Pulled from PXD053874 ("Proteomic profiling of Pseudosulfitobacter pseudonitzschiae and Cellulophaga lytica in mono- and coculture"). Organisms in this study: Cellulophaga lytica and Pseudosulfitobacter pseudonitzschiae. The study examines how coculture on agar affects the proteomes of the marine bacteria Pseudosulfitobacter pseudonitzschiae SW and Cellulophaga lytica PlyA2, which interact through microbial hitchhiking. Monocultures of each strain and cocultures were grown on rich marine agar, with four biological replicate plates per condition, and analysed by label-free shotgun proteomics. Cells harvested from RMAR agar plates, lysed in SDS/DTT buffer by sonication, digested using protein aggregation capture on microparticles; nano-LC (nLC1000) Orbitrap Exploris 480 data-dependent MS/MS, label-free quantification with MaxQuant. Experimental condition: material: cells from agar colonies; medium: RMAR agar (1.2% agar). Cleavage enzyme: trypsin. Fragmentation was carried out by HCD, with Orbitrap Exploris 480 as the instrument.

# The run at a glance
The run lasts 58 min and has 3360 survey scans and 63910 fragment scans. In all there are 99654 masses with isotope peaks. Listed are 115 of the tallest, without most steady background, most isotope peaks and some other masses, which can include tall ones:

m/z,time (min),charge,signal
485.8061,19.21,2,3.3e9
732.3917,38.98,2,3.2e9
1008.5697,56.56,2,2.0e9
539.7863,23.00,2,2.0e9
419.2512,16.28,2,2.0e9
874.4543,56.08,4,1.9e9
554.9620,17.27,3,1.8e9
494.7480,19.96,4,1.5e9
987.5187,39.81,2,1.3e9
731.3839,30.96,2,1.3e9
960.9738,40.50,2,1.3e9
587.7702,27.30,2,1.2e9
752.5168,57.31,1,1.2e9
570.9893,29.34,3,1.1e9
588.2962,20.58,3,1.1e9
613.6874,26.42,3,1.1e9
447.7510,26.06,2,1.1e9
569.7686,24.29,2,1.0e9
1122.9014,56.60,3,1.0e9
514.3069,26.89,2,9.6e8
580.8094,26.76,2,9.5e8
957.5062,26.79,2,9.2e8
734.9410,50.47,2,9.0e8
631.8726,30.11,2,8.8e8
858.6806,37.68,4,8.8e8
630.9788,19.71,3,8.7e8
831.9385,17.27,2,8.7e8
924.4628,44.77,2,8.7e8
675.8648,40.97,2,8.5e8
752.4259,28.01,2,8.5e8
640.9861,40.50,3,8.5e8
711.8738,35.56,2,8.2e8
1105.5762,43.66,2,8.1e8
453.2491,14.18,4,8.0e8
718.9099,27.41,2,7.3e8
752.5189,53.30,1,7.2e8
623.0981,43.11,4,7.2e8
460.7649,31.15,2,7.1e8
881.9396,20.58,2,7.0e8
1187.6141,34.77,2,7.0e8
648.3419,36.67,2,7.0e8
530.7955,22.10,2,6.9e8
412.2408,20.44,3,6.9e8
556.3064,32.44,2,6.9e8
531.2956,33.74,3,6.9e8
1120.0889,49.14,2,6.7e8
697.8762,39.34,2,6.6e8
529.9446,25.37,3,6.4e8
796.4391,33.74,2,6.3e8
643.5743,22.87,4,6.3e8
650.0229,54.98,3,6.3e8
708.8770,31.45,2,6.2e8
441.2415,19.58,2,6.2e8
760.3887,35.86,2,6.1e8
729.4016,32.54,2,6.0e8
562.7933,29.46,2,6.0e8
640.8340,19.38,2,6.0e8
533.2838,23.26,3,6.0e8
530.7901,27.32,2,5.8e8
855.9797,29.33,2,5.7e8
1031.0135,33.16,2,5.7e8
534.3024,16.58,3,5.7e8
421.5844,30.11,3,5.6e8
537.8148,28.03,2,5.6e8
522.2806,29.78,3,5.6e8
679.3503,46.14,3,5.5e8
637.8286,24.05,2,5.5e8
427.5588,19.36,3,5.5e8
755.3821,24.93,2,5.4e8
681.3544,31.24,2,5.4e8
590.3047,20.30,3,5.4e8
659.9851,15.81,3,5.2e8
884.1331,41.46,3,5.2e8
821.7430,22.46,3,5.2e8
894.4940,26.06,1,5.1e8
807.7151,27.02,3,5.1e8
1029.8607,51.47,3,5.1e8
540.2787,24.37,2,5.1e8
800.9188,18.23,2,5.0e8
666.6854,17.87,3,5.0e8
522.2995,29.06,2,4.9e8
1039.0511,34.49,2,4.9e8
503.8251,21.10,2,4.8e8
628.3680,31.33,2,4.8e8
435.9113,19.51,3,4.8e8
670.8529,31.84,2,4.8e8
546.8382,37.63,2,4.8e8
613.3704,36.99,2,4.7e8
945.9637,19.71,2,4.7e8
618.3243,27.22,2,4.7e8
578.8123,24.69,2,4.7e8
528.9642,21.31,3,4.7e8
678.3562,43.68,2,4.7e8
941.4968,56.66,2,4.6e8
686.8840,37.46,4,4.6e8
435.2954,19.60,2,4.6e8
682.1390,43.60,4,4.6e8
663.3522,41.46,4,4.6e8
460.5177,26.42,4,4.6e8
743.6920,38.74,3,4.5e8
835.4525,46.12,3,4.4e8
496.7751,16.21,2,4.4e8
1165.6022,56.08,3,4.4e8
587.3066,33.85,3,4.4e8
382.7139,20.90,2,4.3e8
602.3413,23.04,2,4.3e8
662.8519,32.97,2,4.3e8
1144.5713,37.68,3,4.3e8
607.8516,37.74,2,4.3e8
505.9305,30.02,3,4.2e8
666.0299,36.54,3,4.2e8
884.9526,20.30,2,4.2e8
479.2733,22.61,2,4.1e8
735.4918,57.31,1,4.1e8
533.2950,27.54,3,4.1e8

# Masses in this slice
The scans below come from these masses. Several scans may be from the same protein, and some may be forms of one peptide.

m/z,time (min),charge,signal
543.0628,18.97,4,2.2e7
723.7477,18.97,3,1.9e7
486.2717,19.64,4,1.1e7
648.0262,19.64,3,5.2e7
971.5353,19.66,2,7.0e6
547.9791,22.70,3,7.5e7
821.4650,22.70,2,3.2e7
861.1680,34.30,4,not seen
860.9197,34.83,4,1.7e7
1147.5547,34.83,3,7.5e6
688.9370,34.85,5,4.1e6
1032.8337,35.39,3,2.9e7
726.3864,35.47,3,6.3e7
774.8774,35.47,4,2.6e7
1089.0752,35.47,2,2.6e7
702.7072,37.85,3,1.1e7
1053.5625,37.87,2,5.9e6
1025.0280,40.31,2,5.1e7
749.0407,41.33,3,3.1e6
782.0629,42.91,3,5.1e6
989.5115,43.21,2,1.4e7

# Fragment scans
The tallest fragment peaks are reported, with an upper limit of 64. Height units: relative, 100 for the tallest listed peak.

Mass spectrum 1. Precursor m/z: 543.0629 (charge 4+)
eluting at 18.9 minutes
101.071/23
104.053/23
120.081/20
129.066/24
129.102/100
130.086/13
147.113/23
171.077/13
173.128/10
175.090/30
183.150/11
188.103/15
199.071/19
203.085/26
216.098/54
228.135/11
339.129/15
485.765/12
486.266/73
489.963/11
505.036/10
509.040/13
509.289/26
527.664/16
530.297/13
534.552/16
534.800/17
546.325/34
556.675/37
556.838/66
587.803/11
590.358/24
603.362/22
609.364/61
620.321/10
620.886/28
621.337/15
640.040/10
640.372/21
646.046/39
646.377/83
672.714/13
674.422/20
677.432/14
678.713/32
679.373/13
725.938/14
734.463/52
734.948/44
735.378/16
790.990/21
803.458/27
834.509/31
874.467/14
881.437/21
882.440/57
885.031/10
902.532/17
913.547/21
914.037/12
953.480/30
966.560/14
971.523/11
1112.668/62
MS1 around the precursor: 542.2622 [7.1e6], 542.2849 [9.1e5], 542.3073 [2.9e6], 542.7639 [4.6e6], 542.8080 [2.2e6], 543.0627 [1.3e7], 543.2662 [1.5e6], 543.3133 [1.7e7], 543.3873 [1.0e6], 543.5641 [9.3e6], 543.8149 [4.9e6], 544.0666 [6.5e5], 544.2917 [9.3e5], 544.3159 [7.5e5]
Annotated peaks:
129.102 → y1-H2O
556.838 → y10++
1112.668 → y10
609.364 → y17+++
216.098 → b2
556.675 → y15+++
546.325 → y5
834.509 → y15++
620.886 → y11++
803.458 → y7
590.358 → y16+++
147.113 → y1
101.071 → imm(Q)
913.547 → y17++
790.990 → y14++
674.422 → y6
199.071 → b2-NH3
902.532 → y8
527.664 → y14+++
188.103 → a2
725.938 → y13-NH3++
677.432 → y12++
130.086 → y1-NH3
885.031 → y16++
Plausible peptides:
* TNQGTSINLKPIVEKGDKVK: 0.99
Protein: DNA-directed RNA polymerase subunit beta (rpoB, F0RA30)

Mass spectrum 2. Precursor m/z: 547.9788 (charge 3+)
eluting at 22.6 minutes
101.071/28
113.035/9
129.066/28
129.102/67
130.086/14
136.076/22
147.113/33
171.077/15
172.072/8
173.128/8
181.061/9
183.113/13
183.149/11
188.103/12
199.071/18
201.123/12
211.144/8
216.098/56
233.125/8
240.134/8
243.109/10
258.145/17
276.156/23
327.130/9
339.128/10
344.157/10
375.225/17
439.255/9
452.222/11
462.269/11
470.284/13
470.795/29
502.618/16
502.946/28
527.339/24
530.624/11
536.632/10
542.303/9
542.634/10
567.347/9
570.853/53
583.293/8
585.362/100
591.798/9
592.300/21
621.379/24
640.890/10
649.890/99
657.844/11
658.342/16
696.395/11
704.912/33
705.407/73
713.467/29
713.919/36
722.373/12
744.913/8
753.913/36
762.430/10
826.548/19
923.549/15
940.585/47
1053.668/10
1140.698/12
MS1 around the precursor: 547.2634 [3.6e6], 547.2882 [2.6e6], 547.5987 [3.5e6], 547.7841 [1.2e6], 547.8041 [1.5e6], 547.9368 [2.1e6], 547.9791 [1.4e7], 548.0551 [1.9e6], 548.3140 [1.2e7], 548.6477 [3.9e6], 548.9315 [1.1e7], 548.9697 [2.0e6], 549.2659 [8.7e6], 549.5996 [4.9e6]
Compared with scan 1, the neutral mass is about 527.31 Da lighter. The peaks in common include scan 1's b2 and y1. Shifted by that mass, divided by the ion's charge: scan 1's y7 to 276.156 (y2 here), y8 to 375.225 (y3 here), y10 to 585.362 (y5 here), y14++ to 527.339 (y9++ here), y15++ to 570.853 (y10++ here).
Annotated peaks:
585.362 → y5
649.890 → y12++
705.407 → y13-NH3++
129.102 → y1-H2O
216.098 → b2
570.853 → y10++
940.585 → y8
713.919 → y13++
147.113 → y1
704.912 → y13-H2O++
470.795 → y8++
101.071 → imm(Q)
621.379 → y11++
527.339 → y9++
276.156 → y2
826.548 → y7
199.071 → b2-NH3
258.145 → y2-H2O
375.225 → y3
130.086 → y1-NH3
183.113 → int. SI-H2O
1140.698 → y10
188.103 → a2
201.123 → int. SI
183.149 → int. PI-CO
344.157 → b3
762.430 → y14-NH3++
542.634 → parent-NH3+++ 13C
640.890 → y12-H2O++
243.109 → int. NQ
1053.668 → y9
567.347 → y5-H2O
327.130 → b3-NH3
439.255 → int. PIVE
542.303 → parent-NH3+++
211.144 → int. PI
173.128 → int. SI-CO
Plausible peptides:
* TNQGTSINLKPIVEK: 0.99
Protein: DNA-directed RNA polymerase subunit beta (rpoB, F0RA30)

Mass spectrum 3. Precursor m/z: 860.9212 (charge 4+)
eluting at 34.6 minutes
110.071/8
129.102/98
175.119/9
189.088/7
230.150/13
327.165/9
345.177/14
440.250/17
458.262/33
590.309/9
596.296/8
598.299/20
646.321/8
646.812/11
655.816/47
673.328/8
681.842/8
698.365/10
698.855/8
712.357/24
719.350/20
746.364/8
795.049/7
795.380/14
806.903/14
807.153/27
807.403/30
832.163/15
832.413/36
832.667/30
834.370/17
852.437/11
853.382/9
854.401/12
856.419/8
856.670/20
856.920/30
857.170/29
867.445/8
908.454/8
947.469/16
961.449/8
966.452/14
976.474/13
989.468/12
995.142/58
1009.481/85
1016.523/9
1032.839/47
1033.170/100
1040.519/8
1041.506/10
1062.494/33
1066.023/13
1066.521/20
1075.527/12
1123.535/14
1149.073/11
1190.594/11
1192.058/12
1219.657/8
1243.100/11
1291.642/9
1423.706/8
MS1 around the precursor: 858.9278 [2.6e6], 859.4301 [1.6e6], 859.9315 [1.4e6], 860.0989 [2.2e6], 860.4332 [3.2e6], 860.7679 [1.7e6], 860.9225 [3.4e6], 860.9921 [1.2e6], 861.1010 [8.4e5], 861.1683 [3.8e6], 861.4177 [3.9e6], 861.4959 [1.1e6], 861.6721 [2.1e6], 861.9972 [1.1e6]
Annotated peaks:
1033.170 → y28+++ 13C
1009.481 → y18++
995.142 → y27+++
1032.839 → y28+++
655.816 → b12++
832.413 → y30++++ 13C
458.262 → b4
1062.494 → y9
832.667 → y30++++ 13C2
856.920 → parent-NH3++++ 13C
807.403 → y29++++ 13C2
857.170 → parent-NH3++++ 13C2
807.153 → y29++++ 13C
712.357 → b13++
1066.521 → b20-H2O++
856.670 → parent-NH3++++
719.350 → y6
598.299 → b11++
834.370 → y7
440.250 → b4-H2O
947.469 → y8
832.163 → y30++++
795.380 → y21+++ 13C
345.177 → b3
806.903 → y29++++
1123.535 → y20++
230.150 → int. TK
1066.023 → y19++
1075.527 → b20++
854.401 → y15++
1192.058 → y21++
1190.594 → y10
646.812 → b12-H2O++
1041.506 → b10-NH3
327.165 → b3-H2O
175.119 → y1
590.309 → y5
1291.642 → y11
110.071 → imm(H)
646.321 → y11++
856.419 → parent-H2O++++
1040.519 → b10-H2O
746.364 → y13++
681.842 → y12++
673.328 → y18+++
867.445 → b16++
1423.706 → b13
795.049 → y21+++
189.088 → a2
Plausible peptides:
* DTKLGAEELTHDIPNVSEEATKDLDENGMIR: 0.99
Protein: DNA-directed RNA polymerase subunit beta (rpoB, F0RA30)

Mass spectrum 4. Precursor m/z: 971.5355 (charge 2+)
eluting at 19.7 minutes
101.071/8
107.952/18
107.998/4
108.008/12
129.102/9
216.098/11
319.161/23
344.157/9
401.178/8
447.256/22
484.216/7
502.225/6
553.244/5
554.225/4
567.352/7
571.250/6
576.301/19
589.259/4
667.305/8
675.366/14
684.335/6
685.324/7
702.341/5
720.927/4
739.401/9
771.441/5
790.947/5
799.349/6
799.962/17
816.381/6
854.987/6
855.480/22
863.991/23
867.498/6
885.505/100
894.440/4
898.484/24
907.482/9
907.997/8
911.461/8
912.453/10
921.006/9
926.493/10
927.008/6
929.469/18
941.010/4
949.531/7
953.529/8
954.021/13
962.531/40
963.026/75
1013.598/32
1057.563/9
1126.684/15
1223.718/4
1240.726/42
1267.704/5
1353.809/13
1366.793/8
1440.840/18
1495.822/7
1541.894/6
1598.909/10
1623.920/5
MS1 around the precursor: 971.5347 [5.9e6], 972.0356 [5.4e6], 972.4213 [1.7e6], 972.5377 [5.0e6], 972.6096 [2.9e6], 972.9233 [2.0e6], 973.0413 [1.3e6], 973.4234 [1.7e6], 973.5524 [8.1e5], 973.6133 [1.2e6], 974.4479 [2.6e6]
Compared with scan 1, this peptide measures about 227.17 Da lighter. Recurring here: that scan's b2. Moved by the same mass: that scan's y5 to 319.161 (y3 here), y6 to 447.256 (y4 here), y7 to 576.301 (y5 here), y8 to 675.366 (y6 here), y10 to 885.505 (y8 here).
Annotated peaks:
885.505 → y8
963.026 → parent-NH3++
1240.726 → y11
962.531 → parent-H2O++
1013.598 → y9
898.484 → b17++
319.161 → y3
863.991 → y16++
855.480 → y16-NH3++
447.256 → y4
576.301 → y5
1440.840 → y13
929.469 → b9
799.962 → y15++
1126.684 → y10
675.366 → y6
1353.809 → y12
216.098 → b2
1598.909 → y15
921.006 → y17++
344.157 → b3
129.102 → y1-H2O
739.401 → b14-H2O++
1057.563 → b10
911.461 → b9-H2O
401.178 → b4
101.071 → imm(Q)
567.352 → int. PIVEK
484.216 → b5-H2O
1495.822 → b14
502.225 → b5
684.335 → b7-H2O
816.381 → b8
867.498 → y8-H2O
854.987 → y16-H2O++
799.349 → b8-NH3
571.250 → b6-H2O
1541.894 → y14
1623.920 → b15
771.441 → y14++
702.341 → b7
790.947 → y15-H2O++
1267.704 → b12
720.927 → y13++
589.259 → b6
Plausible peptides:
* TNQGTSINLKPIVEKGDK: 0.99
Protein: DNA-directed RNA polymerase subunit beta (rpoB, F0RA30)

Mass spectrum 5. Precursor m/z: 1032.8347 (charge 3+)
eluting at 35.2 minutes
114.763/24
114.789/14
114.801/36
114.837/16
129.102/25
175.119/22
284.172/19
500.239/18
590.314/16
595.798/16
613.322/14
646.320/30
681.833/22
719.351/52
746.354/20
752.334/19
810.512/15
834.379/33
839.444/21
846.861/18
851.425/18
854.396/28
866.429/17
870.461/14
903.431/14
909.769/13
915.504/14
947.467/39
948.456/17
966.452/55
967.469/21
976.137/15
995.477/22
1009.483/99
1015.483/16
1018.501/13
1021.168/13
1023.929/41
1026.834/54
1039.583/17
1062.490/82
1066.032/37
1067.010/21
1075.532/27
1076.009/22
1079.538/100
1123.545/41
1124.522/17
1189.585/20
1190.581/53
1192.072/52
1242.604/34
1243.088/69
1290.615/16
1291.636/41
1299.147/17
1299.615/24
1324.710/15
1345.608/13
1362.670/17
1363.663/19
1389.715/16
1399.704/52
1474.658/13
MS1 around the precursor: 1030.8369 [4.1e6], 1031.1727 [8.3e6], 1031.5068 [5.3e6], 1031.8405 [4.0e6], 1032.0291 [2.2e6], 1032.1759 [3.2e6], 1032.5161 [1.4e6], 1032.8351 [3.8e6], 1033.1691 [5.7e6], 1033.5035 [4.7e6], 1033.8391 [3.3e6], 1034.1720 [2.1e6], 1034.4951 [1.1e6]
Relative to scan 3, this peptide measures about 344.17 Da lighter. The peaks in common include scan 3's y11++, y12++, y13++, y15++, y18++, y19++, y20++ and y21++. Shifted by that mass, divided by the ion's charge: that scan's b13 to 1079.538 (b10 here), b20++ to 903.431 (b17++ here).
Annotated peaks:
1079.538 → b10
1009.483 → y18++
1062.490 → y9
966.452 → b9
1026.834 → parent-H2O+++
1190.581 → y10
719.351 → y6
1192.072 → y21++
1291.636 → y11
1123.545 → y20++
947.467 → y8
1066.032 → y19++
1242.604 → y22++
834.379 → y7
646.320 → y11++
854.396 → y15++
1075.532 → b20++
175.119 → y1
681.833 → y12++
1067.010 → b20-NH3++
1189.585 → b22++
746.354 → y13++
1363.663 → y24++
500.239 → b5
851.425 → b8
1299.147 → y23++
1362.670 → y12
948.456 → b9-H2O
1389.715 → b13
1290.615 → b12
590.314 → y5
595.798 → y10++
976.137 → y26+++
613.322 → b6
903.431 → b17++
1474.658 → y13-NH3
Plausible peptides:
* LGAEELTHDIPNVSEEATKDLDENGMIR: 0.99
Protein: DNA-directed RNA polymerase subunit beta (rpoB, F0RA30)

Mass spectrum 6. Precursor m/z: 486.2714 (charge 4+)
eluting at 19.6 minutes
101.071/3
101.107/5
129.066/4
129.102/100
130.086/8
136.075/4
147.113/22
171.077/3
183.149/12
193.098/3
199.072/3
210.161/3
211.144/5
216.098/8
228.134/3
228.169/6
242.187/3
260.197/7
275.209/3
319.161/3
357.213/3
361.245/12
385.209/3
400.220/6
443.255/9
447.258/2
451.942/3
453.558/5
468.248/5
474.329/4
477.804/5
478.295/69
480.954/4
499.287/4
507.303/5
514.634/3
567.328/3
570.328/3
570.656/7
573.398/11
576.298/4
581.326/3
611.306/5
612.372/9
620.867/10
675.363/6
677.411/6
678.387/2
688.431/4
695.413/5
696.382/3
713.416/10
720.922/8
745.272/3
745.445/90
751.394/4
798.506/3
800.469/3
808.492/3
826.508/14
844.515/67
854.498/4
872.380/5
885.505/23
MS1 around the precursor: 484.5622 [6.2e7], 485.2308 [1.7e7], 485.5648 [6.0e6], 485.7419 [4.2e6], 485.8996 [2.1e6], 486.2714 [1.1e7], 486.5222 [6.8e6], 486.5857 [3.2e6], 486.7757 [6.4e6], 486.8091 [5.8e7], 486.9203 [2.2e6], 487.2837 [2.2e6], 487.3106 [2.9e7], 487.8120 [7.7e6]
The same neutral mass as scan 4, in a different charge state and at about the same time. Shared peaks include that scan's b2, y3, y4, y5, y6, y8 and y13++.
Annotated peaks:
129.102 → y1-H2O
885.505 → y8
147.113 → y1
620.867 → y11++
443.255 → y8++
130.086 → y1-NH3
216.098 → b2
720.922 → y13++
675.363 → y6
677.411 → y12++
507.303 → y9++
101.107 → imm(K)
576.298 → y5
480.954 → y13+++
101.071 → imm(Q)
451.942 → y12+++
319.161 → y3
514.634 → y14+++
199.072 → b2-NH3
447.258 → y4
Plausible peptides:
* TNQGTSINLKPIVEKGDK: 0.99
Protein: DNA-directed RNA polymerase subunit beta (rpoB, F0RA30)

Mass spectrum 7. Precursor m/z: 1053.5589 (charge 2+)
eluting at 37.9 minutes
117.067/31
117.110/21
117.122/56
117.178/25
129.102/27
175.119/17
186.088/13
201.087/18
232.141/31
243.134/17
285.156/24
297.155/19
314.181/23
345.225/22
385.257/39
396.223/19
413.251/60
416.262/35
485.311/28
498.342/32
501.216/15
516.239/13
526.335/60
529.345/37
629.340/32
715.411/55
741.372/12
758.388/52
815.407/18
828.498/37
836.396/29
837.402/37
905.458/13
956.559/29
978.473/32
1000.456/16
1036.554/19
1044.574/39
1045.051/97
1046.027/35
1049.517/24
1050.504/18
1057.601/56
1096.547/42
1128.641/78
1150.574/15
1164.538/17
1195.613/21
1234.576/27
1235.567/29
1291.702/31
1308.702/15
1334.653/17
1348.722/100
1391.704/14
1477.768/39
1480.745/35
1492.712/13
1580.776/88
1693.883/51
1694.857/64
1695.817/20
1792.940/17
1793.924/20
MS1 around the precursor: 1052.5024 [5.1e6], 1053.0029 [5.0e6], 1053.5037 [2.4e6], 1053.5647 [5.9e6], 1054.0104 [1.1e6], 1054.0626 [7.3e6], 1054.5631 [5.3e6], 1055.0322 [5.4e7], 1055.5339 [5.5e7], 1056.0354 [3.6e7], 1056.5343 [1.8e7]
Annotated peaks:
1348.722 → y13
1045.051 → parent-NH3++
1580.776 → y15
1128.641 → y11
526.335 → b5
413.251 → b4
1057.601 → y10
715.411 → y7
758.388 → b7
1477.768 → y14
385.257 → a4
828.498 → y8
529.345 → y5
416.262 → y4
978.473 → b9
498.342 → a5
629.340 → b6
232.141 → y2
1291.702 → y12
956.559 → y9
1049.517 → b10
285.156 → int. GQV
314.181 → b3
345.225 → y3
396.223 → b4-NH3
297.155 → b3-NH3
815.407 → b8
175.119 → y1
1792.940 → y17
243.134 → int. EL
1391.704 → b13
186.088 → int. GQ
Plausible peptides:
* KGQVLCEGYATQLGELALGR: 0.90
Protein: DNA-directed RNA polymerase subunit beta (rpoB, F0RA30)

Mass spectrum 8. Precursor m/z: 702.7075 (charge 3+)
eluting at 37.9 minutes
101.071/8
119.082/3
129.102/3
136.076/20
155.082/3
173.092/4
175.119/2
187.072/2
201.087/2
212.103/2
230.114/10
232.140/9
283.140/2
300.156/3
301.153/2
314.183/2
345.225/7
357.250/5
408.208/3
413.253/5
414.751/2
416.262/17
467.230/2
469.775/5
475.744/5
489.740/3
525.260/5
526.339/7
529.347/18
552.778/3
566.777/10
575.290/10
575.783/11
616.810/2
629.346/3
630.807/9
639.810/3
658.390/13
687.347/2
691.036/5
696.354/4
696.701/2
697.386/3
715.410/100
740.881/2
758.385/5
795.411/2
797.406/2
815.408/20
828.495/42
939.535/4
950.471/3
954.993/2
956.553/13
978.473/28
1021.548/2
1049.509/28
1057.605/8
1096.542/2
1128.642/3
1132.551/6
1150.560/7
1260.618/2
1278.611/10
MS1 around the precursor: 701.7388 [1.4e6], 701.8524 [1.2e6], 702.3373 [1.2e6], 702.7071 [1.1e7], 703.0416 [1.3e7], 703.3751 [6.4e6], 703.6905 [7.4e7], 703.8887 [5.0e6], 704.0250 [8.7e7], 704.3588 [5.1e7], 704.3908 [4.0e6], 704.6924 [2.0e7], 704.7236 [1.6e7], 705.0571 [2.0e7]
The same neutral mass as scan 7, at another charge and at about the same time. The peaks in common include scan 7's y3, y4, y5, y7, y8, y9, y10 and y11.
Annotated peaks:
715.410 → y7
828.495 → y8
978.473 → b9
1049.509 → b10
815.408 → b8
136.076 → imm(Y)
529.347 → y5
416.262 → y4
956.553 → y9
658.390 → y6
575.783 → b11++
1278.611 → b12
230.114 → int. TQ
566.777 → b11-H2O++
232.140 → y2
630.807 → b12-H2O++
101.071 → imm(Q)
1057.605 → y10
345.225 → y3
526.339 → b5
1150.560 → b11
1132.551 → b11-H2O
525.260 → b10++
413.253 → b4
469.775 → y9-H2O++
758.385 → b7
939.535 → y9-NH3
696.354 → b13++
173.092 → int. AT
629.346 → b6
489.740 → b9++
639.810 → b12++
300.156 → int. LGE
1128.642 → y11
408.208 → b8++
950.471 → a9
155.082 → int. AT-H2O
175.119 → y1
696.701 → parent-H2O+++
687.347 → b13-H2O++
283.140 → int. ATQ-H2O
301.153 → int. ATQ
1260.618 → b12-H2O
314.183 → b3
187.072 → int. EG
797.406 → b8-H2O
212.103 → int. TQ-H2O
414.751 → y8++
Plausible peptides:
* KGQVLCEGYATQLGELALGR: 0.90
Protein: DNA-directed RNA polymerase subunit beta (rpoB, F0RA30)

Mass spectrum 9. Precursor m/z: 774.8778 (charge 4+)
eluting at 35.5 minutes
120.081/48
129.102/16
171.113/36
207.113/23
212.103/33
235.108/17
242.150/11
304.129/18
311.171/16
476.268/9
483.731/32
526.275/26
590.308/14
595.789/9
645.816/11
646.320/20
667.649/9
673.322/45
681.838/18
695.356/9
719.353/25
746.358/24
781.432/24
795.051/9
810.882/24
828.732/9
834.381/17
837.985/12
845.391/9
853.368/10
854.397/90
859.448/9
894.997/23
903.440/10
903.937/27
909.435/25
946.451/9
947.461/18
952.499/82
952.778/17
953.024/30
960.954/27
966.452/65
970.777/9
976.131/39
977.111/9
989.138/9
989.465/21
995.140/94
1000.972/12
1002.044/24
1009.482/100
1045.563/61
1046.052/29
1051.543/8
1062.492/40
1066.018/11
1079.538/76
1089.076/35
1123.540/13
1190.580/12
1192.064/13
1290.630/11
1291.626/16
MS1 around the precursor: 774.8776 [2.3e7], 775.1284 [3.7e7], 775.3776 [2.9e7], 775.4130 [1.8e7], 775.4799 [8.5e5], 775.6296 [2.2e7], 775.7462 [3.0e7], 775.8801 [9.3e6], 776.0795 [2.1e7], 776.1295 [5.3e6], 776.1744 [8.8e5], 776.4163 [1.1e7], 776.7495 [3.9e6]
Same neutral mass as scan 5, in a different charge state and at about the same time. Shared peaks include scan 5's y12++, y13++, y15++, y18++, y19++, y20++, y21++ and y26+++.
Annotated peaks:
1009.482 → y18++
995.140 → y27+++
854.397 → y15++
1079.538 → b10
966.452 → b9
673.322 → y18+++
1062.492 → y9
976.131 → y26+++
171.113 → b2
212.103 → int. PN
483.731 → b9++
903.937 → y16++
960.954 → y17++
909.435 → y24+++
719.353 → y6
810.882 → y14++
746.358 → y13++
646.320 → y11++
681.838 → y12++
947.461 → y8
834.381 → y7
311.171 → int. PNV
1291.626 → y11
590.308 → y5
1123.540 → y20++
1192.064 → y21++
1190.580 → y10
1000.972 → y18-NH3++
645.816 → b12++
1290.630 → b12
242.150 → b3
1066.018 → y19++
903.440 → b17++
476.268 → y4
695.356 → b13++
795.051 → y21+++
845.391 → y15-H2O++
828.732 → y22+++
595.789 → y10++
1051.543 → a10
Plausible peptides:
* LGAEELTHDIPNVSEEATKDLDENGMIR: 0.99
Protein: DNA-directed RNA polymerase subunit beta (rpoB, F0RA30)

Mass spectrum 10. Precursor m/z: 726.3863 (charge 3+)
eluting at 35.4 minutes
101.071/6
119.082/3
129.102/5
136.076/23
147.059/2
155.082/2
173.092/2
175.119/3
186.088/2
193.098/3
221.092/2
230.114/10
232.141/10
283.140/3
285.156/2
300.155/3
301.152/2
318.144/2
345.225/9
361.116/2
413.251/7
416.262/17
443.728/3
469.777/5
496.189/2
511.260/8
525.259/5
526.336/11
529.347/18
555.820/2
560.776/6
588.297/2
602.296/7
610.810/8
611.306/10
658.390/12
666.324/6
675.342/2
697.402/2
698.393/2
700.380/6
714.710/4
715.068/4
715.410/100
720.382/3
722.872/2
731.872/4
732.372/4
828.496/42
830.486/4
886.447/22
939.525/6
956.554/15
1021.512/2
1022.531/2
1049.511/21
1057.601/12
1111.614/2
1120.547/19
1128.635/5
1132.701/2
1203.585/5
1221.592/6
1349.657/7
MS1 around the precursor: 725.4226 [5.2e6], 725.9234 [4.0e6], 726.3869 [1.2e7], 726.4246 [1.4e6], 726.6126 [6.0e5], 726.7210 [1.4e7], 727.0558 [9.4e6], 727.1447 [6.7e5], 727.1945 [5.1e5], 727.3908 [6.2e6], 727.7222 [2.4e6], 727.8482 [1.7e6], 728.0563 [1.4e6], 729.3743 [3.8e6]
Compared with scan 7, the neutral mass is about 71.03 Da heavier. Shared peaks include that scan's y3, y4, y5, y7, y8, y9, y10 and y11. Moved by the same mass: that scan's b6 to 700.380, b8 to 886.447, b9 to 1049.511, b10 to 1120.547.
Annotated peaks:
715.410 → y7
828.496 → y8
136.076 → imm(Y)
886.447 → b8
1049.511 → b9
1120.547 → b10
529.347 → y5
416.262 → y4
956.554 → y9
658.390 → y6
1057.601 → y10
526.336 → b5
611.306 → b11++
232.141 → y2
230.114 → int. TQ
345.225 → y3
602.296 → b11-H2O++
1349.657 → b12
413.251 → b4
1221.592 → b11
666.324 → b12-H2O++
101.071 → imm(Q)
560.776 → b10++
700.380 → b6
939.525 → y9-NH3
1203.585 → b11-H2O
1128.635 → y11
525.259 → b9++
469.777 → y9-H2O++
732.372 → b13++ 13C
731.872 → b13++
443.728 → b8++
720.382 → parent-H2O+++
283.140 → int. ATQ-H2O
300.155 → int. LGE
193.098 → int. GY-CO
175.119 → y1
173.092 → int. AT
221.092 → int. GY
155.082 → int. AT-H2O
1021.512 → a9
1111.614 → y11-NH3
301.152 → int. ATQ
361.116 → int. C[+71.0371]EG
555.820 → y11-H2O++
285.156 → int. GQV
722.872 → b13-H2O++
697.402 → y7-H2O
186.088 → int. GQ
Plausible peptides:
* KGQVLC[+71.0371]EGYATQLGELALGR: 0.90
Protein: DNA-directed RNA polymerase subunit beta (rpoB, F0RA30)

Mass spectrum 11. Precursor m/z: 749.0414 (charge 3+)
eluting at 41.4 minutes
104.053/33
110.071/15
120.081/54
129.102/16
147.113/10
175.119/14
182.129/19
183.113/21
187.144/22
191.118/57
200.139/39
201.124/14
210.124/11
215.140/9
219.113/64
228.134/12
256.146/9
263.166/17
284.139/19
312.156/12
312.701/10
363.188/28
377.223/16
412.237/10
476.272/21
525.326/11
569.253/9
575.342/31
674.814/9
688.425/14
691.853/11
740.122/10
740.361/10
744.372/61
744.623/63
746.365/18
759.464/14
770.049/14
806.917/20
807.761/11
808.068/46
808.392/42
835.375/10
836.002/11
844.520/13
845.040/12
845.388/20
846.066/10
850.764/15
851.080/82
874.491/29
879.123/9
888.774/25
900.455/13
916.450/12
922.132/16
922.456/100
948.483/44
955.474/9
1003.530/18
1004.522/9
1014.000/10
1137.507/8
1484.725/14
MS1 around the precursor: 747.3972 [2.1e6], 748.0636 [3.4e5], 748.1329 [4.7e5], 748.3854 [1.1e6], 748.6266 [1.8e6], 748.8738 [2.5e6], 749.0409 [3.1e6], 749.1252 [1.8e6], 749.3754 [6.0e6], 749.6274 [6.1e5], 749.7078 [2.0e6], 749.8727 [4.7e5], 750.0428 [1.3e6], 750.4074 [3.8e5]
Annotated peaks:
219.113 → b2
191.118 → a2
120.081 → imm(F)
948.483 → y16++
104.053 → imm(M)
575.342 → y5
874.491 → y8
363.188 → y3
476.272 → y4
806.917 → y14++
746.365 → int. PWKGYN
1003.530 → y9
129.102 → y1-H2O
1484.725 → y13
759.464 → y7
688.425 → y6
147.113 → y1
1014.000 → y17++
412.237 → int. PWK
Plausible peptides:
* AFMPWKGYNFEDAIVISEK: 0.99
Protein: DNA-directed RNA polymerase subunit beta (rpoB, F0RA30)

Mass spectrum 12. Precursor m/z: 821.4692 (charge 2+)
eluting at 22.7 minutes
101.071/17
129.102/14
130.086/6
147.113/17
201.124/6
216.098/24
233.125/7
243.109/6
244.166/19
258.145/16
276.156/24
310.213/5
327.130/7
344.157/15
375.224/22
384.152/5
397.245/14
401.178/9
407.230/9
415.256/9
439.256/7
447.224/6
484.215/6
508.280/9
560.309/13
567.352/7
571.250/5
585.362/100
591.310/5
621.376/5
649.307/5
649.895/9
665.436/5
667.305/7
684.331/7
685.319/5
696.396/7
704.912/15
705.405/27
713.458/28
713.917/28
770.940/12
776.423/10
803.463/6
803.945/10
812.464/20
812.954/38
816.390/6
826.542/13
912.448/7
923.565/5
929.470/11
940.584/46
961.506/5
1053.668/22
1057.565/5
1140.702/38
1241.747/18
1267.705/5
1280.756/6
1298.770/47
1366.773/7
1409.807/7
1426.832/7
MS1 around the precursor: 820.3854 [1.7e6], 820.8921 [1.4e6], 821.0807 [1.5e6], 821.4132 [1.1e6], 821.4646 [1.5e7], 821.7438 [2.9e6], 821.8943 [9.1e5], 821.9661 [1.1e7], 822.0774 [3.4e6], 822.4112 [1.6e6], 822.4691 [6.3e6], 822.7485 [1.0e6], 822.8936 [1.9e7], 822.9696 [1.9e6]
The same neutral mass as scan 2, at another charge and at about the same time. Recurring here: that scan's y5, y7, y8, y9, y10, y11++, y12++ and y13++.
Annotated peaks:
585.362 → y5
1298.770 → y12
940.584 → y8
1140.702 → y10
812.954 → parent-NH3++
713.458 → y6
713.917 → y13++
705.405 → y13-NH3++
216.098 → b2
276.156 → y2
375.224 → y3
1053.668 → y9
812.464 → parent-H2O++
1241.747 → y11
101.071 → imm(Q)
147.113 → y1
258.145 → y2-H2O
344.157 → b3
704.912 → y13-H2O++
129.102 → y1-H2O
826.542 → y7
770.940 → y14++
929.470 → b9
401.178 → b4
649.895 → y12++
1426.832 → y13
567.352 → y5-H2O
1409.807 → y13-NH3
1366.773 → b13
327.130 → b3-NH3
912.448 → b9-NH3
439.256 → int. PIVE
684.331 → b7-H2O
130.086 → y1-NH3
243.109 → int. NQ
201.124 → int. SI
484.215 → b5-H2O
1280.756 → y12-H2O
816.390 → b8
621.376 → y11++
1267.705 → b12
384.152 → b4-NH3
923.565 → y8-NH3
571.250 → b6-H2O
1057.565 → b10
310.213 → int. PIV
685.319 → b7-NH3
Plausible peptides:
* TNQGTSINLKPIVEK: 0.90
Protein: DNA-directed RNA polymerase subunit beta (rpoB, F0RA30)

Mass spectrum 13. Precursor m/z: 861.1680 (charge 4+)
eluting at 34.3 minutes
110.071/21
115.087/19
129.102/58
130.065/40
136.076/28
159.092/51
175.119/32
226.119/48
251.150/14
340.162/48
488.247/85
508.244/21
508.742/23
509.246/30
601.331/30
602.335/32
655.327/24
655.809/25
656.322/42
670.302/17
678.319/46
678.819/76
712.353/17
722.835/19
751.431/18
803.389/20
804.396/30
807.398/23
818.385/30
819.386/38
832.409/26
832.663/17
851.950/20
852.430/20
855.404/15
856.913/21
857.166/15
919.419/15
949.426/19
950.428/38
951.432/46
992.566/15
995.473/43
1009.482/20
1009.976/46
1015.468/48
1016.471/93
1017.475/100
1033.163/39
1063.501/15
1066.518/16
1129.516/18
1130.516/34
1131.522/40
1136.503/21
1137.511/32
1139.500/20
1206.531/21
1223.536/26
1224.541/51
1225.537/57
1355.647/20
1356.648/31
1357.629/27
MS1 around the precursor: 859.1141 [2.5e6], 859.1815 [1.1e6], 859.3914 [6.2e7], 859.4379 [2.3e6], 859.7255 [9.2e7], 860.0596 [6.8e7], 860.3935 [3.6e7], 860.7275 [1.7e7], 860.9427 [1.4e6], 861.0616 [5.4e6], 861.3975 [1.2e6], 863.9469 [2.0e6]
Annotated peaks: no assignments
Plausible peptides: not identified

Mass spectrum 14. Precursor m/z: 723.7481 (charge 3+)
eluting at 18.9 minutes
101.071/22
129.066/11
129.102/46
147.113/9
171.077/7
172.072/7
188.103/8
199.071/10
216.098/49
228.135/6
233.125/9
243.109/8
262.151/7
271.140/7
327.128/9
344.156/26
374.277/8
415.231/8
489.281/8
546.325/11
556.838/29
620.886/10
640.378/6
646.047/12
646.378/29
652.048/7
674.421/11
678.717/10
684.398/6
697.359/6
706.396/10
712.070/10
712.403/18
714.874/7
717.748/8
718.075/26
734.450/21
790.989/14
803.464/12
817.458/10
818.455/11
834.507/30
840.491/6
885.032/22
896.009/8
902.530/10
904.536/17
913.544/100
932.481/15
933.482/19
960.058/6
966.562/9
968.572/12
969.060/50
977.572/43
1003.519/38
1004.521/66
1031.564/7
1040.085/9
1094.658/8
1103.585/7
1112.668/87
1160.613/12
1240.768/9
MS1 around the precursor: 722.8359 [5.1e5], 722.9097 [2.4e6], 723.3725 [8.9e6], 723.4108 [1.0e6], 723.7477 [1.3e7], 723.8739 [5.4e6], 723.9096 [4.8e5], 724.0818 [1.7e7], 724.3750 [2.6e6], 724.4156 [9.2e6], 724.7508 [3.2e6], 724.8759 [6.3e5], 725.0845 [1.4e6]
Same neutral mass as scan 1, in a different charge state and at about the same time. Recurring here: scan 1's y8, y10, y10++, y11++, y14++, y15++, y16++ and y17++.
Annotated peaks:
913.544 → y17++
1112.668 → y10
969.060 → y18-NH3++
216.098 → b2
129.102 → y1-H2O
977.572 → y18++
834.507 → y15++
556.838 → y10++
344.156 → b3
718.075 → parent-NH3+++
885.032 → y16++
101.071 → imm(Q)
734.450 → y13++
904.536 → y17-H2O++
790.989 → y14++
968.572 → y18-H2O++
803.464 → y7
546.325 → y5
674.421 → y6
199.071 → b2-NH3
902.530 → y8
620.886 → y11++
147.113 → y1
327.128 → b3-NH3
1240.768 → y11
374.277 → y3
1094.658 → y10-H2O
717.748 → parent-H2O+++
188.103 → a2
243.109 → int. NQ
652.048 → y18+++
228.135 → int. IN
Plausible peptides:
* TNQGTSINLKPIVEKGDKVK: 0.99
Protein: DNA-directed RNA polymerase subunit beta (rpoB, F0RA30)

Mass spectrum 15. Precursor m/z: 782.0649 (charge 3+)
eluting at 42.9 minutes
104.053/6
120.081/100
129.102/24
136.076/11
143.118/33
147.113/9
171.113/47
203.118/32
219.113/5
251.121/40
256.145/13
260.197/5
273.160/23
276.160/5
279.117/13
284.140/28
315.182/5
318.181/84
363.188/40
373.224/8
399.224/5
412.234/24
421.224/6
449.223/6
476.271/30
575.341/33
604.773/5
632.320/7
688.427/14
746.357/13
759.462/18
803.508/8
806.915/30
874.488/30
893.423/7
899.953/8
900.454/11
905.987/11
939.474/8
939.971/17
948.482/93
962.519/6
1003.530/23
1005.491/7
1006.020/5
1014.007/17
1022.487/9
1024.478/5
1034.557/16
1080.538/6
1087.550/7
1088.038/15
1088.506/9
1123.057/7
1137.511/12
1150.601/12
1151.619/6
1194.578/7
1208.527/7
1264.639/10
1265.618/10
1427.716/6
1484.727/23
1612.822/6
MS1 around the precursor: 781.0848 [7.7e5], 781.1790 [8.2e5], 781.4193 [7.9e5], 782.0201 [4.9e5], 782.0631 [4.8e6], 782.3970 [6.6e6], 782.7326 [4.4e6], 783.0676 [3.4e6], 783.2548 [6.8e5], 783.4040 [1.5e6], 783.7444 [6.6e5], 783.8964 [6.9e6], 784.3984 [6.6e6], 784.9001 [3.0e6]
Relative to scan 11, this peptide measures about 99.07 Da heavier. Shared peaks include that scan's y6, y7, y8, y9, y13, y14++, y16++ and y17++. Moved by the same mass: that scan's b2 to 318.181 (b3 here).
Annotated peaks:
120.081 → imm(F)
948.482 → y16++
318.181 → b3
171.113 → b2
251.121 → int. FM-CO
363.188 → y3
575.341 → y5
143.118 → a2
476.271 → y4
874.488 → y8
806.915 → y14++
284.140 → int. PW
412.234 → int. PWK
129.102 → y1-H2O
1484.727 → y13
1003.530 → y9
759.462 → y7
939.971 → y16-NH3++
1014.007 → y17++
688.427 → y6
746.357 → int. PWKGYN
279.117 → int. FM
256.145 → int. PW-CO
1150.601 → y10
900.454 → y15++ 13C
136.076 → imm(Y)
1264.639 → y11
147.113 → y1
899.953 → y15++
939.474 → y16-H2O++
1194.578 → b10
1123.057 → y19++
632.320 → int. PWKGY
1005.491 → y17-NH3++
104.053 → imm(M)
421.224 → a4
449.223 → b4
1612.822 → y14
1427.716 → y12
1080.538 → b9
399.224 → int. DAIV
219.113 → int. AF
315.182 → int. WK
Plausible peptides:
* VAFMPWKGYNFEDAIVISEK: 0.99
Protein: DNA-directed RNA polymerase subunit beta (rpoB, F0RA30)

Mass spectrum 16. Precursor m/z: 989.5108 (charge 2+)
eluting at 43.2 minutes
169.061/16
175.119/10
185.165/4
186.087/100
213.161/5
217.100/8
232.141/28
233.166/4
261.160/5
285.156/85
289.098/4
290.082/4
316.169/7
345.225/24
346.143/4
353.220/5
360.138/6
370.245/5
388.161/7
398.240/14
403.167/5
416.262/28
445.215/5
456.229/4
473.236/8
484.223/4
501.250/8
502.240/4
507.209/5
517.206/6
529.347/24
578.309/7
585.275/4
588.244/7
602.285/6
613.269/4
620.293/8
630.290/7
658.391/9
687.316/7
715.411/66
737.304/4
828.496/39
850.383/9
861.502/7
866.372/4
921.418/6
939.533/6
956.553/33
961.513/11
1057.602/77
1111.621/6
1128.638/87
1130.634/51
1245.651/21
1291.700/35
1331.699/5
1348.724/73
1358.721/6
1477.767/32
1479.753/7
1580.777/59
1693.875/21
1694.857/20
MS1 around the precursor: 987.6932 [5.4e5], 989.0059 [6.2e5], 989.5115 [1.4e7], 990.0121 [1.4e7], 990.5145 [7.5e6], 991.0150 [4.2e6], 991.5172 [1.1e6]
Compared with scan 8, the neutral mass is about 128.09 Da lighter. Shared peaks include that scan's y4, y5, y6, y7, y8, y9, y10 and y11. Shifted by that mass: that scan's b3 to 186.087 (b2 here), b4 to 285.156 (b3 here), b5 to 398.240 (b4 here), b6 to 501.250 (b5 here), b7 to 630.290 (b6 here).
Annotated peaks:
186.087 → b2
1128.638 → y11
285.156 → b3
1057.602 → y10
1348.724 → y13
715.411 → y7
1580.777 → y15
828.496 → y8
1291.700 → y12
956.553 → y9
1477.767 → y14
232.141 → y2
416.262 → y4
345.225 → y3
529.347 → y5
1693.875 → y16
169.061 → b2-NH3
398.240 → b4
175.119 → y1
850.383 → b8
658.391 → y6
501.250 → b5
217.100 → int. LC
316.169 → int. VLC
687.316 → b7
630.290 → b6
1111.621 → y11-NH3
921.418 → b9
939.533 → y9-NH3
445.215 → int. VLCE
213.161 → int. VL
403.167 → int. LCEG
370.245 → a4
1331.699 → y13-NH3
290.082 → int. CEG
484.223 → b5-NH3
346.143 → int. LCE
613.269 → b6-NH3
185.165 → int. VL-CO
Plausible peptides:
* GQVLCEGYATQLGELALGR: 0.90
Protein: DNA-directed RNA polymerase subunit beta (rpoB, F0RA30)

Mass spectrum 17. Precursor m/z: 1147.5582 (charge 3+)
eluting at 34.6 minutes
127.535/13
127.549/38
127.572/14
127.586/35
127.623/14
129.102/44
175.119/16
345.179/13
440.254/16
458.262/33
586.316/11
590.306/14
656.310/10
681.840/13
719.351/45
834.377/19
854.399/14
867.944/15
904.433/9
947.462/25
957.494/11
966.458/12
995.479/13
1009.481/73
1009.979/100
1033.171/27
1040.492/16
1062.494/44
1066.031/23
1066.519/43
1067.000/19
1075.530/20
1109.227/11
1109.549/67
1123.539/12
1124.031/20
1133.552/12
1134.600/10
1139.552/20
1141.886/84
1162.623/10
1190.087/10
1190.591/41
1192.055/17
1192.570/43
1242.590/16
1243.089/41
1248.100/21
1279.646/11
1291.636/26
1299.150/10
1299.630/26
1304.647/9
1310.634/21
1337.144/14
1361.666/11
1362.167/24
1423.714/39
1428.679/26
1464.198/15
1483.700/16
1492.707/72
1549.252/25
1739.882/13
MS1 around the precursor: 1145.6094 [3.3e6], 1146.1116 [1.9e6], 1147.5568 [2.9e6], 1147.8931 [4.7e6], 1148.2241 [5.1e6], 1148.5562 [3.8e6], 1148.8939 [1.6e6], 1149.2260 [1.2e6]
The same neutral mass as scan 3, in a different charge state and at about the same time. The peaks in common include that scan's y10, y11, y12++, y15++, y18++, y19++, y20++ and y21++.
Annotated peaks:
1009.979 → y18++ 13C
1141.886 → parent-NH3+++
1009.481 → y18++
719.351 → y6
1062.494 → y9
1066.519 → b20-H2O++
1243.089 → y22++ 13C
1190.591 → y10
1423.714 → b13
458.262 → b4
1291.636 → y11
947.462 → y8
1362.167 → b25++ 13C
1066.031 → y19++
1310.634 → b12
1124.031 → y20++ 13C
1075.530 → b20++
1067.000 → b20-NH3++
834.377 → y7
1192.055 → y21++
440.254 → b4-H2O
1242.590 → y22++
1483.700 → y27-NH3++
175.119 → y1
590.306 → y5
854.399 → y15++
681.840 → y12++
345.179 → b3
966.458 → b18-H2O++
1123.539 → y20++
957.494 → b9
586.316 → b6
1361.666 → b25++
1190.087 → b22++
1299.150 → y23++
Plausible peptides:
* DTKLGAEELTHDIPNVSEEATKDLDENGMIR: 0.99
Protein: DNA-directed RNA polymerase subunit beta (rpoB, F0RA30)

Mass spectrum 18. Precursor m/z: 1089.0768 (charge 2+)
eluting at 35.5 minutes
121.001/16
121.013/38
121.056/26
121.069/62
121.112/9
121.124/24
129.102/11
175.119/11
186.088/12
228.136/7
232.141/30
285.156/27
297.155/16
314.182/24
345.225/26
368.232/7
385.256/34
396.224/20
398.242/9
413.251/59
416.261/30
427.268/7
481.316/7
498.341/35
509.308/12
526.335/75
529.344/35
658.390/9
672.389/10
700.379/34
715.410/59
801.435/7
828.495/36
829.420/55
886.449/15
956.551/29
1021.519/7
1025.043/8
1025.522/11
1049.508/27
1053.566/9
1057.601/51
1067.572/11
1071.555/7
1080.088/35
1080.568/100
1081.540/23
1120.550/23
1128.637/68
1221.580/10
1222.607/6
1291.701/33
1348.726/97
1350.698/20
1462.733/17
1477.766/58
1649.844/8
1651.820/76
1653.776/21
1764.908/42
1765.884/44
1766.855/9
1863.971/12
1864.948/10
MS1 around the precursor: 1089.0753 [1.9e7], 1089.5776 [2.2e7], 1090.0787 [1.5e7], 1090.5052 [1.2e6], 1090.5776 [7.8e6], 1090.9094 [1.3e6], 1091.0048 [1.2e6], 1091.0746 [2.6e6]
The same neutral mass as scan 10, in a different charge state and at about the same time. Recurring here: scan 10's y4, y5, y6, y7, y8, y9, y10 and y11.
Annotated peaks:
1080.568 → parent-NH3++
1348.726 → y13
1651.820 → y15
526.335 → b5
1128.637 → y11
715.410 → y7
413.251 → b4
1477.766 → y14
829.420 → b7
1057.601 → y10
1764.908 → y16
828.495 → y8
498.341 → a5
529.344 → y5
385.256 → a4
700.379 → b6
1291.701 → y12
416.261 → y4
232.141 → y2
956.551 → y9
1049.508 → b9
285.156 → int. GQV
345.225 → y3
314.182 → b3
1120.550 → b10
396.224 → b4-NH3
1462.733 → b13
297.155 → b3-NH3
886.449 → b8
509.308 → b5-NH3
186.088 → int. GQ
1863.971 → y17
175.119 → y1
1221.580 → b11
672.389 → a6
658.390 → y6
398.242 → int. GQVL
801.435 → a7
1021.519 → a9
228.136 → int. QV
Plausible peptides:
* KGQVLC[+71.0371]EGYATQLGELALGR: 0.90
Protein: DNA-directed RNA polymerase subunit beta (rpoB, F0RA30)

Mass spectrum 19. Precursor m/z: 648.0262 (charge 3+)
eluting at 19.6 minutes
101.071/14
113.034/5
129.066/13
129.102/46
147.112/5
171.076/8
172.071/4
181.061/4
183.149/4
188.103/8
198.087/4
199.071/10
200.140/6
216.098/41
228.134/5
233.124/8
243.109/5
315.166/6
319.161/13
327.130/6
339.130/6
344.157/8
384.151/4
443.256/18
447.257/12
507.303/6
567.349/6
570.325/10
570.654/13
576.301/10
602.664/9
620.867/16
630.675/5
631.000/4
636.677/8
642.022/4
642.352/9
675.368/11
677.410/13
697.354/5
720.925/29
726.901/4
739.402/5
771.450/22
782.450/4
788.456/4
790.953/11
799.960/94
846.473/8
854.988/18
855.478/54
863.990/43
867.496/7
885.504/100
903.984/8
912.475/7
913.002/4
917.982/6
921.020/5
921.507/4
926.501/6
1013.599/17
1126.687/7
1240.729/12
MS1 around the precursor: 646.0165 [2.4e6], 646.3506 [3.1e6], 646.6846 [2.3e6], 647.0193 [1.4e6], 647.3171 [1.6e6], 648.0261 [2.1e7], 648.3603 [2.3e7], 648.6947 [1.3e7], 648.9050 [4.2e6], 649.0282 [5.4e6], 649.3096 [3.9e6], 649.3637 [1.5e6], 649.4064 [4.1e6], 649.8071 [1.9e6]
The same neutral mass as scan 6, in a different charge state and at about the same time. Recurring here: that scan's y5, y6, y8, y8++, y9++, y11++, y12++ and y13++.
Annotated peaks:
885.504 → y8
799.960 → y15++
855.478 → y16-NH3++
129.102 → y1-H2O
863.990 → y16++
216.098 → b2
720.925 → y13++
771.450 → y14++
443.256 → y8++
854.988 → y16-H2O++
1013.599 → y9
620.867 → y11++
101.071 → imm(Q)
677.410 → y12++
319.161 → y3
447.257 → y4
1240.729 → y11
790.953 → y15-H2O++
675.368 → y6
199.071 → b2-NH3
576.301 → y5
642.352 → parent-NH3+++
344.157 → b3
188.103 → a2
867.496 → y8-H2O
1126.687 → y10
327.130 → b3-NH3
507.303 → y9++
567.349 → int. PIVEK
315.166 → int. SIN
200.140 → int. IN-CO
147.112 → y1
739.402 → b14-H2O++
243.109 → int. NQ
228.134 → int. IN
198.087 → b2-H2O
788.456 → y7
642.022 → parent-H2O+++
384.151 → b4-NH3
Plausible peptides:
* TNQGTSINLKPIVEKGDK: 0.99
Protein: DNA-directed RNA polymerase subunit beta (rpoB, F0RA30)

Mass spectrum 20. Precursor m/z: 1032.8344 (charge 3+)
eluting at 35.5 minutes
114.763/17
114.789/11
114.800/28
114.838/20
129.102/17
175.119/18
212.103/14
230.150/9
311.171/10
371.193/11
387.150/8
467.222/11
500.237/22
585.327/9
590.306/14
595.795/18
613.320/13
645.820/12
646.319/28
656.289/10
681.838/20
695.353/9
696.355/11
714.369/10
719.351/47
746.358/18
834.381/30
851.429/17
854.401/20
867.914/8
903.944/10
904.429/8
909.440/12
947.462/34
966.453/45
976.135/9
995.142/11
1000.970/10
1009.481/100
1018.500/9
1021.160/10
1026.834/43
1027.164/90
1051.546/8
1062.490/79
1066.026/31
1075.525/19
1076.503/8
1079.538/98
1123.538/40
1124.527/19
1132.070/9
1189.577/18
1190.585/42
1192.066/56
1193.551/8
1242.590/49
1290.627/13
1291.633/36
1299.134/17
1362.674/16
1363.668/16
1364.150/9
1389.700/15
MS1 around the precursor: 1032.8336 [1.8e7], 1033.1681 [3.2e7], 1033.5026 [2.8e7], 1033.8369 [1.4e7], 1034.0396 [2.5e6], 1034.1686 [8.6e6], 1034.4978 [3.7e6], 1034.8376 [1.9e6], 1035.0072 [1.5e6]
Same neutral mass as scan 9, at another charge and at about the same time. The peaks in common include that scan's y13++, y15++, y18++, y19++, y20++, y21++, y26+++ and y27+++.
Annotated peaks:
1009.481 → y18++
1079.538 → b10
1027.164 → parent-NH3+++
1062.490 → y9
1192.066 → y21++
1242.590 → y22++
719.351 → y6
966.453 → b9
1026.834 → parent-H2O+++
1190.585 → y10
1123.538 → y20++
1291.633 → y11
947.462 → y8
1066.026 → y19++
834.381 → y7
646.319 → y11++
500.237 → b5
681.838 → y12++
854.401 → y15++
1075.525 → b20++
595.795 → y10++
1189.577 → b22++
175.119 → y1
746.358 → y13++
851.429 → b8
1299.134 → y23++
1363.668 → y24++
1362.674 → y12
1389.700 → b13
212.103 → int. PN
590.306 → y5
613.320 → b6
1290.627 → b12
645.820 → b12++
696.355 → b7-H2O
371.193 → b4
467.222 → int. LTHD
995.142 → y27+++
311.171 → int. PNV
656.289 → int. PNVSEE
714.369 → b7
1000.970 → y18-NH3++
976.135 → y26+++
585.327 → a6
230.150 → int. TK
695.353 → b13++
1132.070 → b21++
387.150 → int. GAEE
867.914 → b16++
1051.546 → a10
Plausible peptides:
* LGAEELTHDIPNVSEEATKDLDENGMIR: 0.99
Protein: DNA-directed RNA polymerase subunit beta (rpoB, F0RA30)

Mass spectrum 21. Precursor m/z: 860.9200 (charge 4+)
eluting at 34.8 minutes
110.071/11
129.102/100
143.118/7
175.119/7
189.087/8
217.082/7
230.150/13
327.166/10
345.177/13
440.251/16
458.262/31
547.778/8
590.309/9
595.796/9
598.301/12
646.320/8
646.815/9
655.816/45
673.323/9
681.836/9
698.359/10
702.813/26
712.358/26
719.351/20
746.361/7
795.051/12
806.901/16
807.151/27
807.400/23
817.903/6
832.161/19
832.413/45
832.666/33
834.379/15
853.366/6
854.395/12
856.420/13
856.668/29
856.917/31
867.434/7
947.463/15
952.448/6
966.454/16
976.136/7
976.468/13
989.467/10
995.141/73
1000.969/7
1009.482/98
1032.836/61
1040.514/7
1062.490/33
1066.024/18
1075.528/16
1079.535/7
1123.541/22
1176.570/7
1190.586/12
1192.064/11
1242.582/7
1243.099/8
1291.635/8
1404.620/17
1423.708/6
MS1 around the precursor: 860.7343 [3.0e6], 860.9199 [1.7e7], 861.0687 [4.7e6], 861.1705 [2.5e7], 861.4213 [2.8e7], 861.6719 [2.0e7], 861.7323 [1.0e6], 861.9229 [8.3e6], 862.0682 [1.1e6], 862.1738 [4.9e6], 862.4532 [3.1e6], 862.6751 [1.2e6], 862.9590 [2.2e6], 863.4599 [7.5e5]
The same neutral mass as scan 17, at another charge and at about the same time. Shared peaks include scan 17's y11, y12++, y15++, y18++, y19++, y20++, y21++ and y22++.
Annotated peaks:
1009.482 → y18++
995.141 → y27+++
1032.836 → y28+++
655.816 → b12++
832.413 → y30++++ 13C
1062.490 → y9
832.666 → y30++++ 13C2
856.917 → parent-NH3++++ 13C
458.262 → b4
856.668 → parent-NH3++++
807.151 → y29++++ 13C
712.358 → b13++
807.400 → y29++++ 13C2
1123.541 → y20++
719.351 → y6
832.161 → y30++++
1066.024 → y19++
440.251 → b4-H2O
806.901 → y29++++
834.379 → y7
947.463 → y8
976.468 → y26+++ 13C
856.420 → parent-H2O++++
230.150 → int. TK
345.177 → b3
598.301 → b11++
854.395 → y15++
1190.586 → y10
795.051 → y21+++
110.071 → imm(H)
1192.064 → y21++
327.166 → b3-H2O
673.323 → y18+++
681.836 → y12++
595.796 → y10++
646.815 → b12-H2O++
590.309 → y5
1291.635 → y11
646.320 → y11++
189.087 → a2
1242.582 → y22++
867.434 → b16++
175.119 → y1
217.082 → b2
1000.969 → y18-NH3++
976.136 → y26+++
746.361 → y13++
817.903 → b15++
1423.708 → b13
952.448 → y25+++
Plausible peptides:
* DTKLGAEELTHDIPNVSEEATKDLDENGMIR: 0.99
Protein: DNA-directed RNA polymerase subunit beta (rpoB, F0RA30)

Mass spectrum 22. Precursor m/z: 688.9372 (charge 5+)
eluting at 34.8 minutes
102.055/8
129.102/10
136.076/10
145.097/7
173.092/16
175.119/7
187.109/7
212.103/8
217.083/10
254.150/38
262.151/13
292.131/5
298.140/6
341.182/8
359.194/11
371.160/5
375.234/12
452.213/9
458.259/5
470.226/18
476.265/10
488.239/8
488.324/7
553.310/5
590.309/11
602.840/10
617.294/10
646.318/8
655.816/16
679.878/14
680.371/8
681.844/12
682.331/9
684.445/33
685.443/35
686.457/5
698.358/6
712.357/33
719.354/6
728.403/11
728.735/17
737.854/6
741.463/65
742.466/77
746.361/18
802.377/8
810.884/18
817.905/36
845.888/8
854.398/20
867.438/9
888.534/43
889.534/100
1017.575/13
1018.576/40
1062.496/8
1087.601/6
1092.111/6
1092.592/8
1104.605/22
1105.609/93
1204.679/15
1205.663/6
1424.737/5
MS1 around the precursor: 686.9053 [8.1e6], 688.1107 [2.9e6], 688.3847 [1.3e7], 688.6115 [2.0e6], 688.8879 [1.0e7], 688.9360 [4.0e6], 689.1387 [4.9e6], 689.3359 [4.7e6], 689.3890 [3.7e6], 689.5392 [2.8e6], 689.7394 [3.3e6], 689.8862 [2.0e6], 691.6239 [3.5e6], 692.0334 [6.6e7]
Same neutral mass as scan 21, at another charge and at about the same time. Recurring here: that scan's y1, y5, y6, y9, y11++, y12++, y13++ and y15++.
Annotated peaks:
817.905 → b15++
712.357 → b13++
854.398 → y15++
810.884 → y14++
746.361 → y13++
655.816 → b12++
173.092 → b3++
681.844 → y12++
590.309 → y5
217.083 → b2
476.265 → y4
867.438 → b16++
102.055 → imm(E)
646.318 → y11++
845.888 → y15-NH3++
1062.496 → y9
175.119 → y1
719.354 → y6
737.854 → y13-NH3++
458.259 → b4
Plausible peptides:
* DTKLGAEELTHDIPNVSEEATKDLDENGMIR: 0.99
Protein: DNA-directed RNA polymerase subunit beta (rpoB, F0RA30)
Probably co-isolated: ATVSEFGPVLLSR [z=2] - y2 262.151, b4 359.194, y3 375.234, b5 488.239, y6 684.445, y7 741.463, y8 888.534, y9 1017.575, y10 1104.605

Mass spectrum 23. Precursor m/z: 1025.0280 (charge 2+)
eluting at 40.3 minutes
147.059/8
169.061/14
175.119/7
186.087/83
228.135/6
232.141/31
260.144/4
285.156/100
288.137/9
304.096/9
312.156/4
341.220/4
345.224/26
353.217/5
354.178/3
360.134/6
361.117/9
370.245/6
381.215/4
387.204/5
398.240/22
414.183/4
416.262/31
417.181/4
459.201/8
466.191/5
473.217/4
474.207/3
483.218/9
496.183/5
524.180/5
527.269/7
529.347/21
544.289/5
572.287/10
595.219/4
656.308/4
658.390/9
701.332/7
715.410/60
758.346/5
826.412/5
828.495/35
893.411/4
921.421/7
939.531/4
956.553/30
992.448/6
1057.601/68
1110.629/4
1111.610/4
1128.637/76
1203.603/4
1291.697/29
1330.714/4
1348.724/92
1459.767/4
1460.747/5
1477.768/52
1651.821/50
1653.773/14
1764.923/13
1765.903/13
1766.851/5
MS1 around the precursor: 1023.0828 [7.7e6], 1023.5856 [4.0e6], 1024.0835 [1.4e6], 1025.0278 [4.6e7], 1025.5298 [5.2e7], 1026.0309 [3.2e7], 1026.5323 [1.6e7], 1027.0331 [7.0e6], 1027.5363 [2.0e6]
Against scan 16, this peptide measures about 71.03 Da heavier. Recurring here: scan 16's y7, y8, y9, y10, y11, y12, y13 and y14. Moved by the same mass: that scan's b5 to 572.287, b6 to 701.332, b7 to 758.346, b8 to 921.421, b9 to 992.448.
Annotated peaks:
285.156 → b3
1348.724 → y13
186.087 → b2
1128.637 → y11
1057.601 → y10
715.410 → y7
1477.768 → y14
1651.821 → y15
828.495 → y8
416.262 → y4
232.141 → y2
956.553 → y9
1291.697 → y12
345.224 → y3
398.240 → b4
529.347 → y5
169.061 → b2-NH3
572.287 → b5
288.137 → int. LC[+71.0371]
361.117 → int. C[+71.0371]EG
658.390 → y6
304.096 → int. C[+71.0371]E
921.421 → b8
175.119 → y1
701.332 → b6
370.245 → a4
992.448 → b9
228.135 → int. QV
826.412 → y15++
758.346 → b7
524.180 → int. C[+71.0371]EGY
544.289 → a5
1460.747 → y14-NH3
387.204 → int. VLC[+71.0371]
939.531 → y9-NH3
260.144 → int. LC[+71.0371]-CO
1111.610 → y11-NH3
417.181 → int. LC[+71.0371]E
381.215 → b4-NH3
1459.767 → y14-H2O
1110.629 → y11-H2O
341.220 → int. QVL
1330.714 → y13-H2O
Plausible peptides:
* GQVLC[+71.0371]EGYATQLGELALGR: 0.90
Protein: DNA-directed RNA polymerase subunit beta (rpoB, F0RA30)

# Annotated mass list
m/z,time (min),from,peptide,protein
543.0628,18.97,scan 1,TNQGTSINLKPIVEKGDKVK,rpoB
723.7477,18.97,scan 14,TNQGTSINLKPIVEKGDKVK,rpoB
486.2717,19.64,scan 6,TNQGTSINLKPIVEKGDK,rpoB
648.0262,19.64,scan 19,TNQGTSINLKPIVEKGDK,rpoB
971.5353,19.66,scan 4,TNQGTSINLKPIVEKGDK,rpoB
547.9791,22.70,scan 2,TNQGTSINLKPIVEK,rpoB
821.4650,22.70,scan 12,TNQGTSINLKPIVEK,rpoB
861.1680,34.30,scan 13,unlabelled,-
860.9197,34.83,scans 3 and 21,DTKLGAEELTHDIPNVSEEATKDLDENGMIR,rpoB
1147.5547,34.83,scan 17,DTKLGAEELTHDIPNVSEEATKDLDENGMIR,rpoB
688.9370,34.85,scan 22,DTKLGAEELTHDIPNVSEEATKDLDENGMIR,rpoB
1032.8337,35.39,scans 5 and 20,LGAEELTHDIPNVSEEATKDLDENGMIR,rpoB
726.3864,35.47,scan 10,KGQVLC[+71.0371]EGYATQLGELALGR,rpoB
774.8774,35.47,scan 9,LGAEELTHDIPNVSEEATKDLDENGMIR,rpoB
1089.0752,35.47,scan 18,KGQVLC[+71.0371]EGYATQLGELALGR,rpoB
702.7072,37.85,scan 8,KGQVLCEGYATQLGELALGR,rpoB
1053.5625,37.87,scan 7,KGQVLCEGYATQLGELALGR,rpoB
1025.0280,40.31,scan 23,GQVLC[+71.0371]EGYATQLGELALGR,rpoB
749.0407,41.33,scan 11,AFMPWKGYNFEDAIVISEK,rpoB
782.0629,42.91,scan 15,VAFMPWKGYNFEDAIVISEK,rpoB
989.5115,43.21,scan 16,GQVLCEGYATQLGELALGR,rpoB

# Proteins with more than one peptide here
- Scans 1, 2, 3, 4, 5, 6, 7, 8, 9, 10, 11, 12, 14, 15, 16, 17, 18, 19, 20, 21, 22 and 23: 9 peptides of DNA-directed RNA polymerase subunit beta (rpoB, F0RA30). These scans cover residues 723-762, 766-785 and 806-836 of its 1269 residues.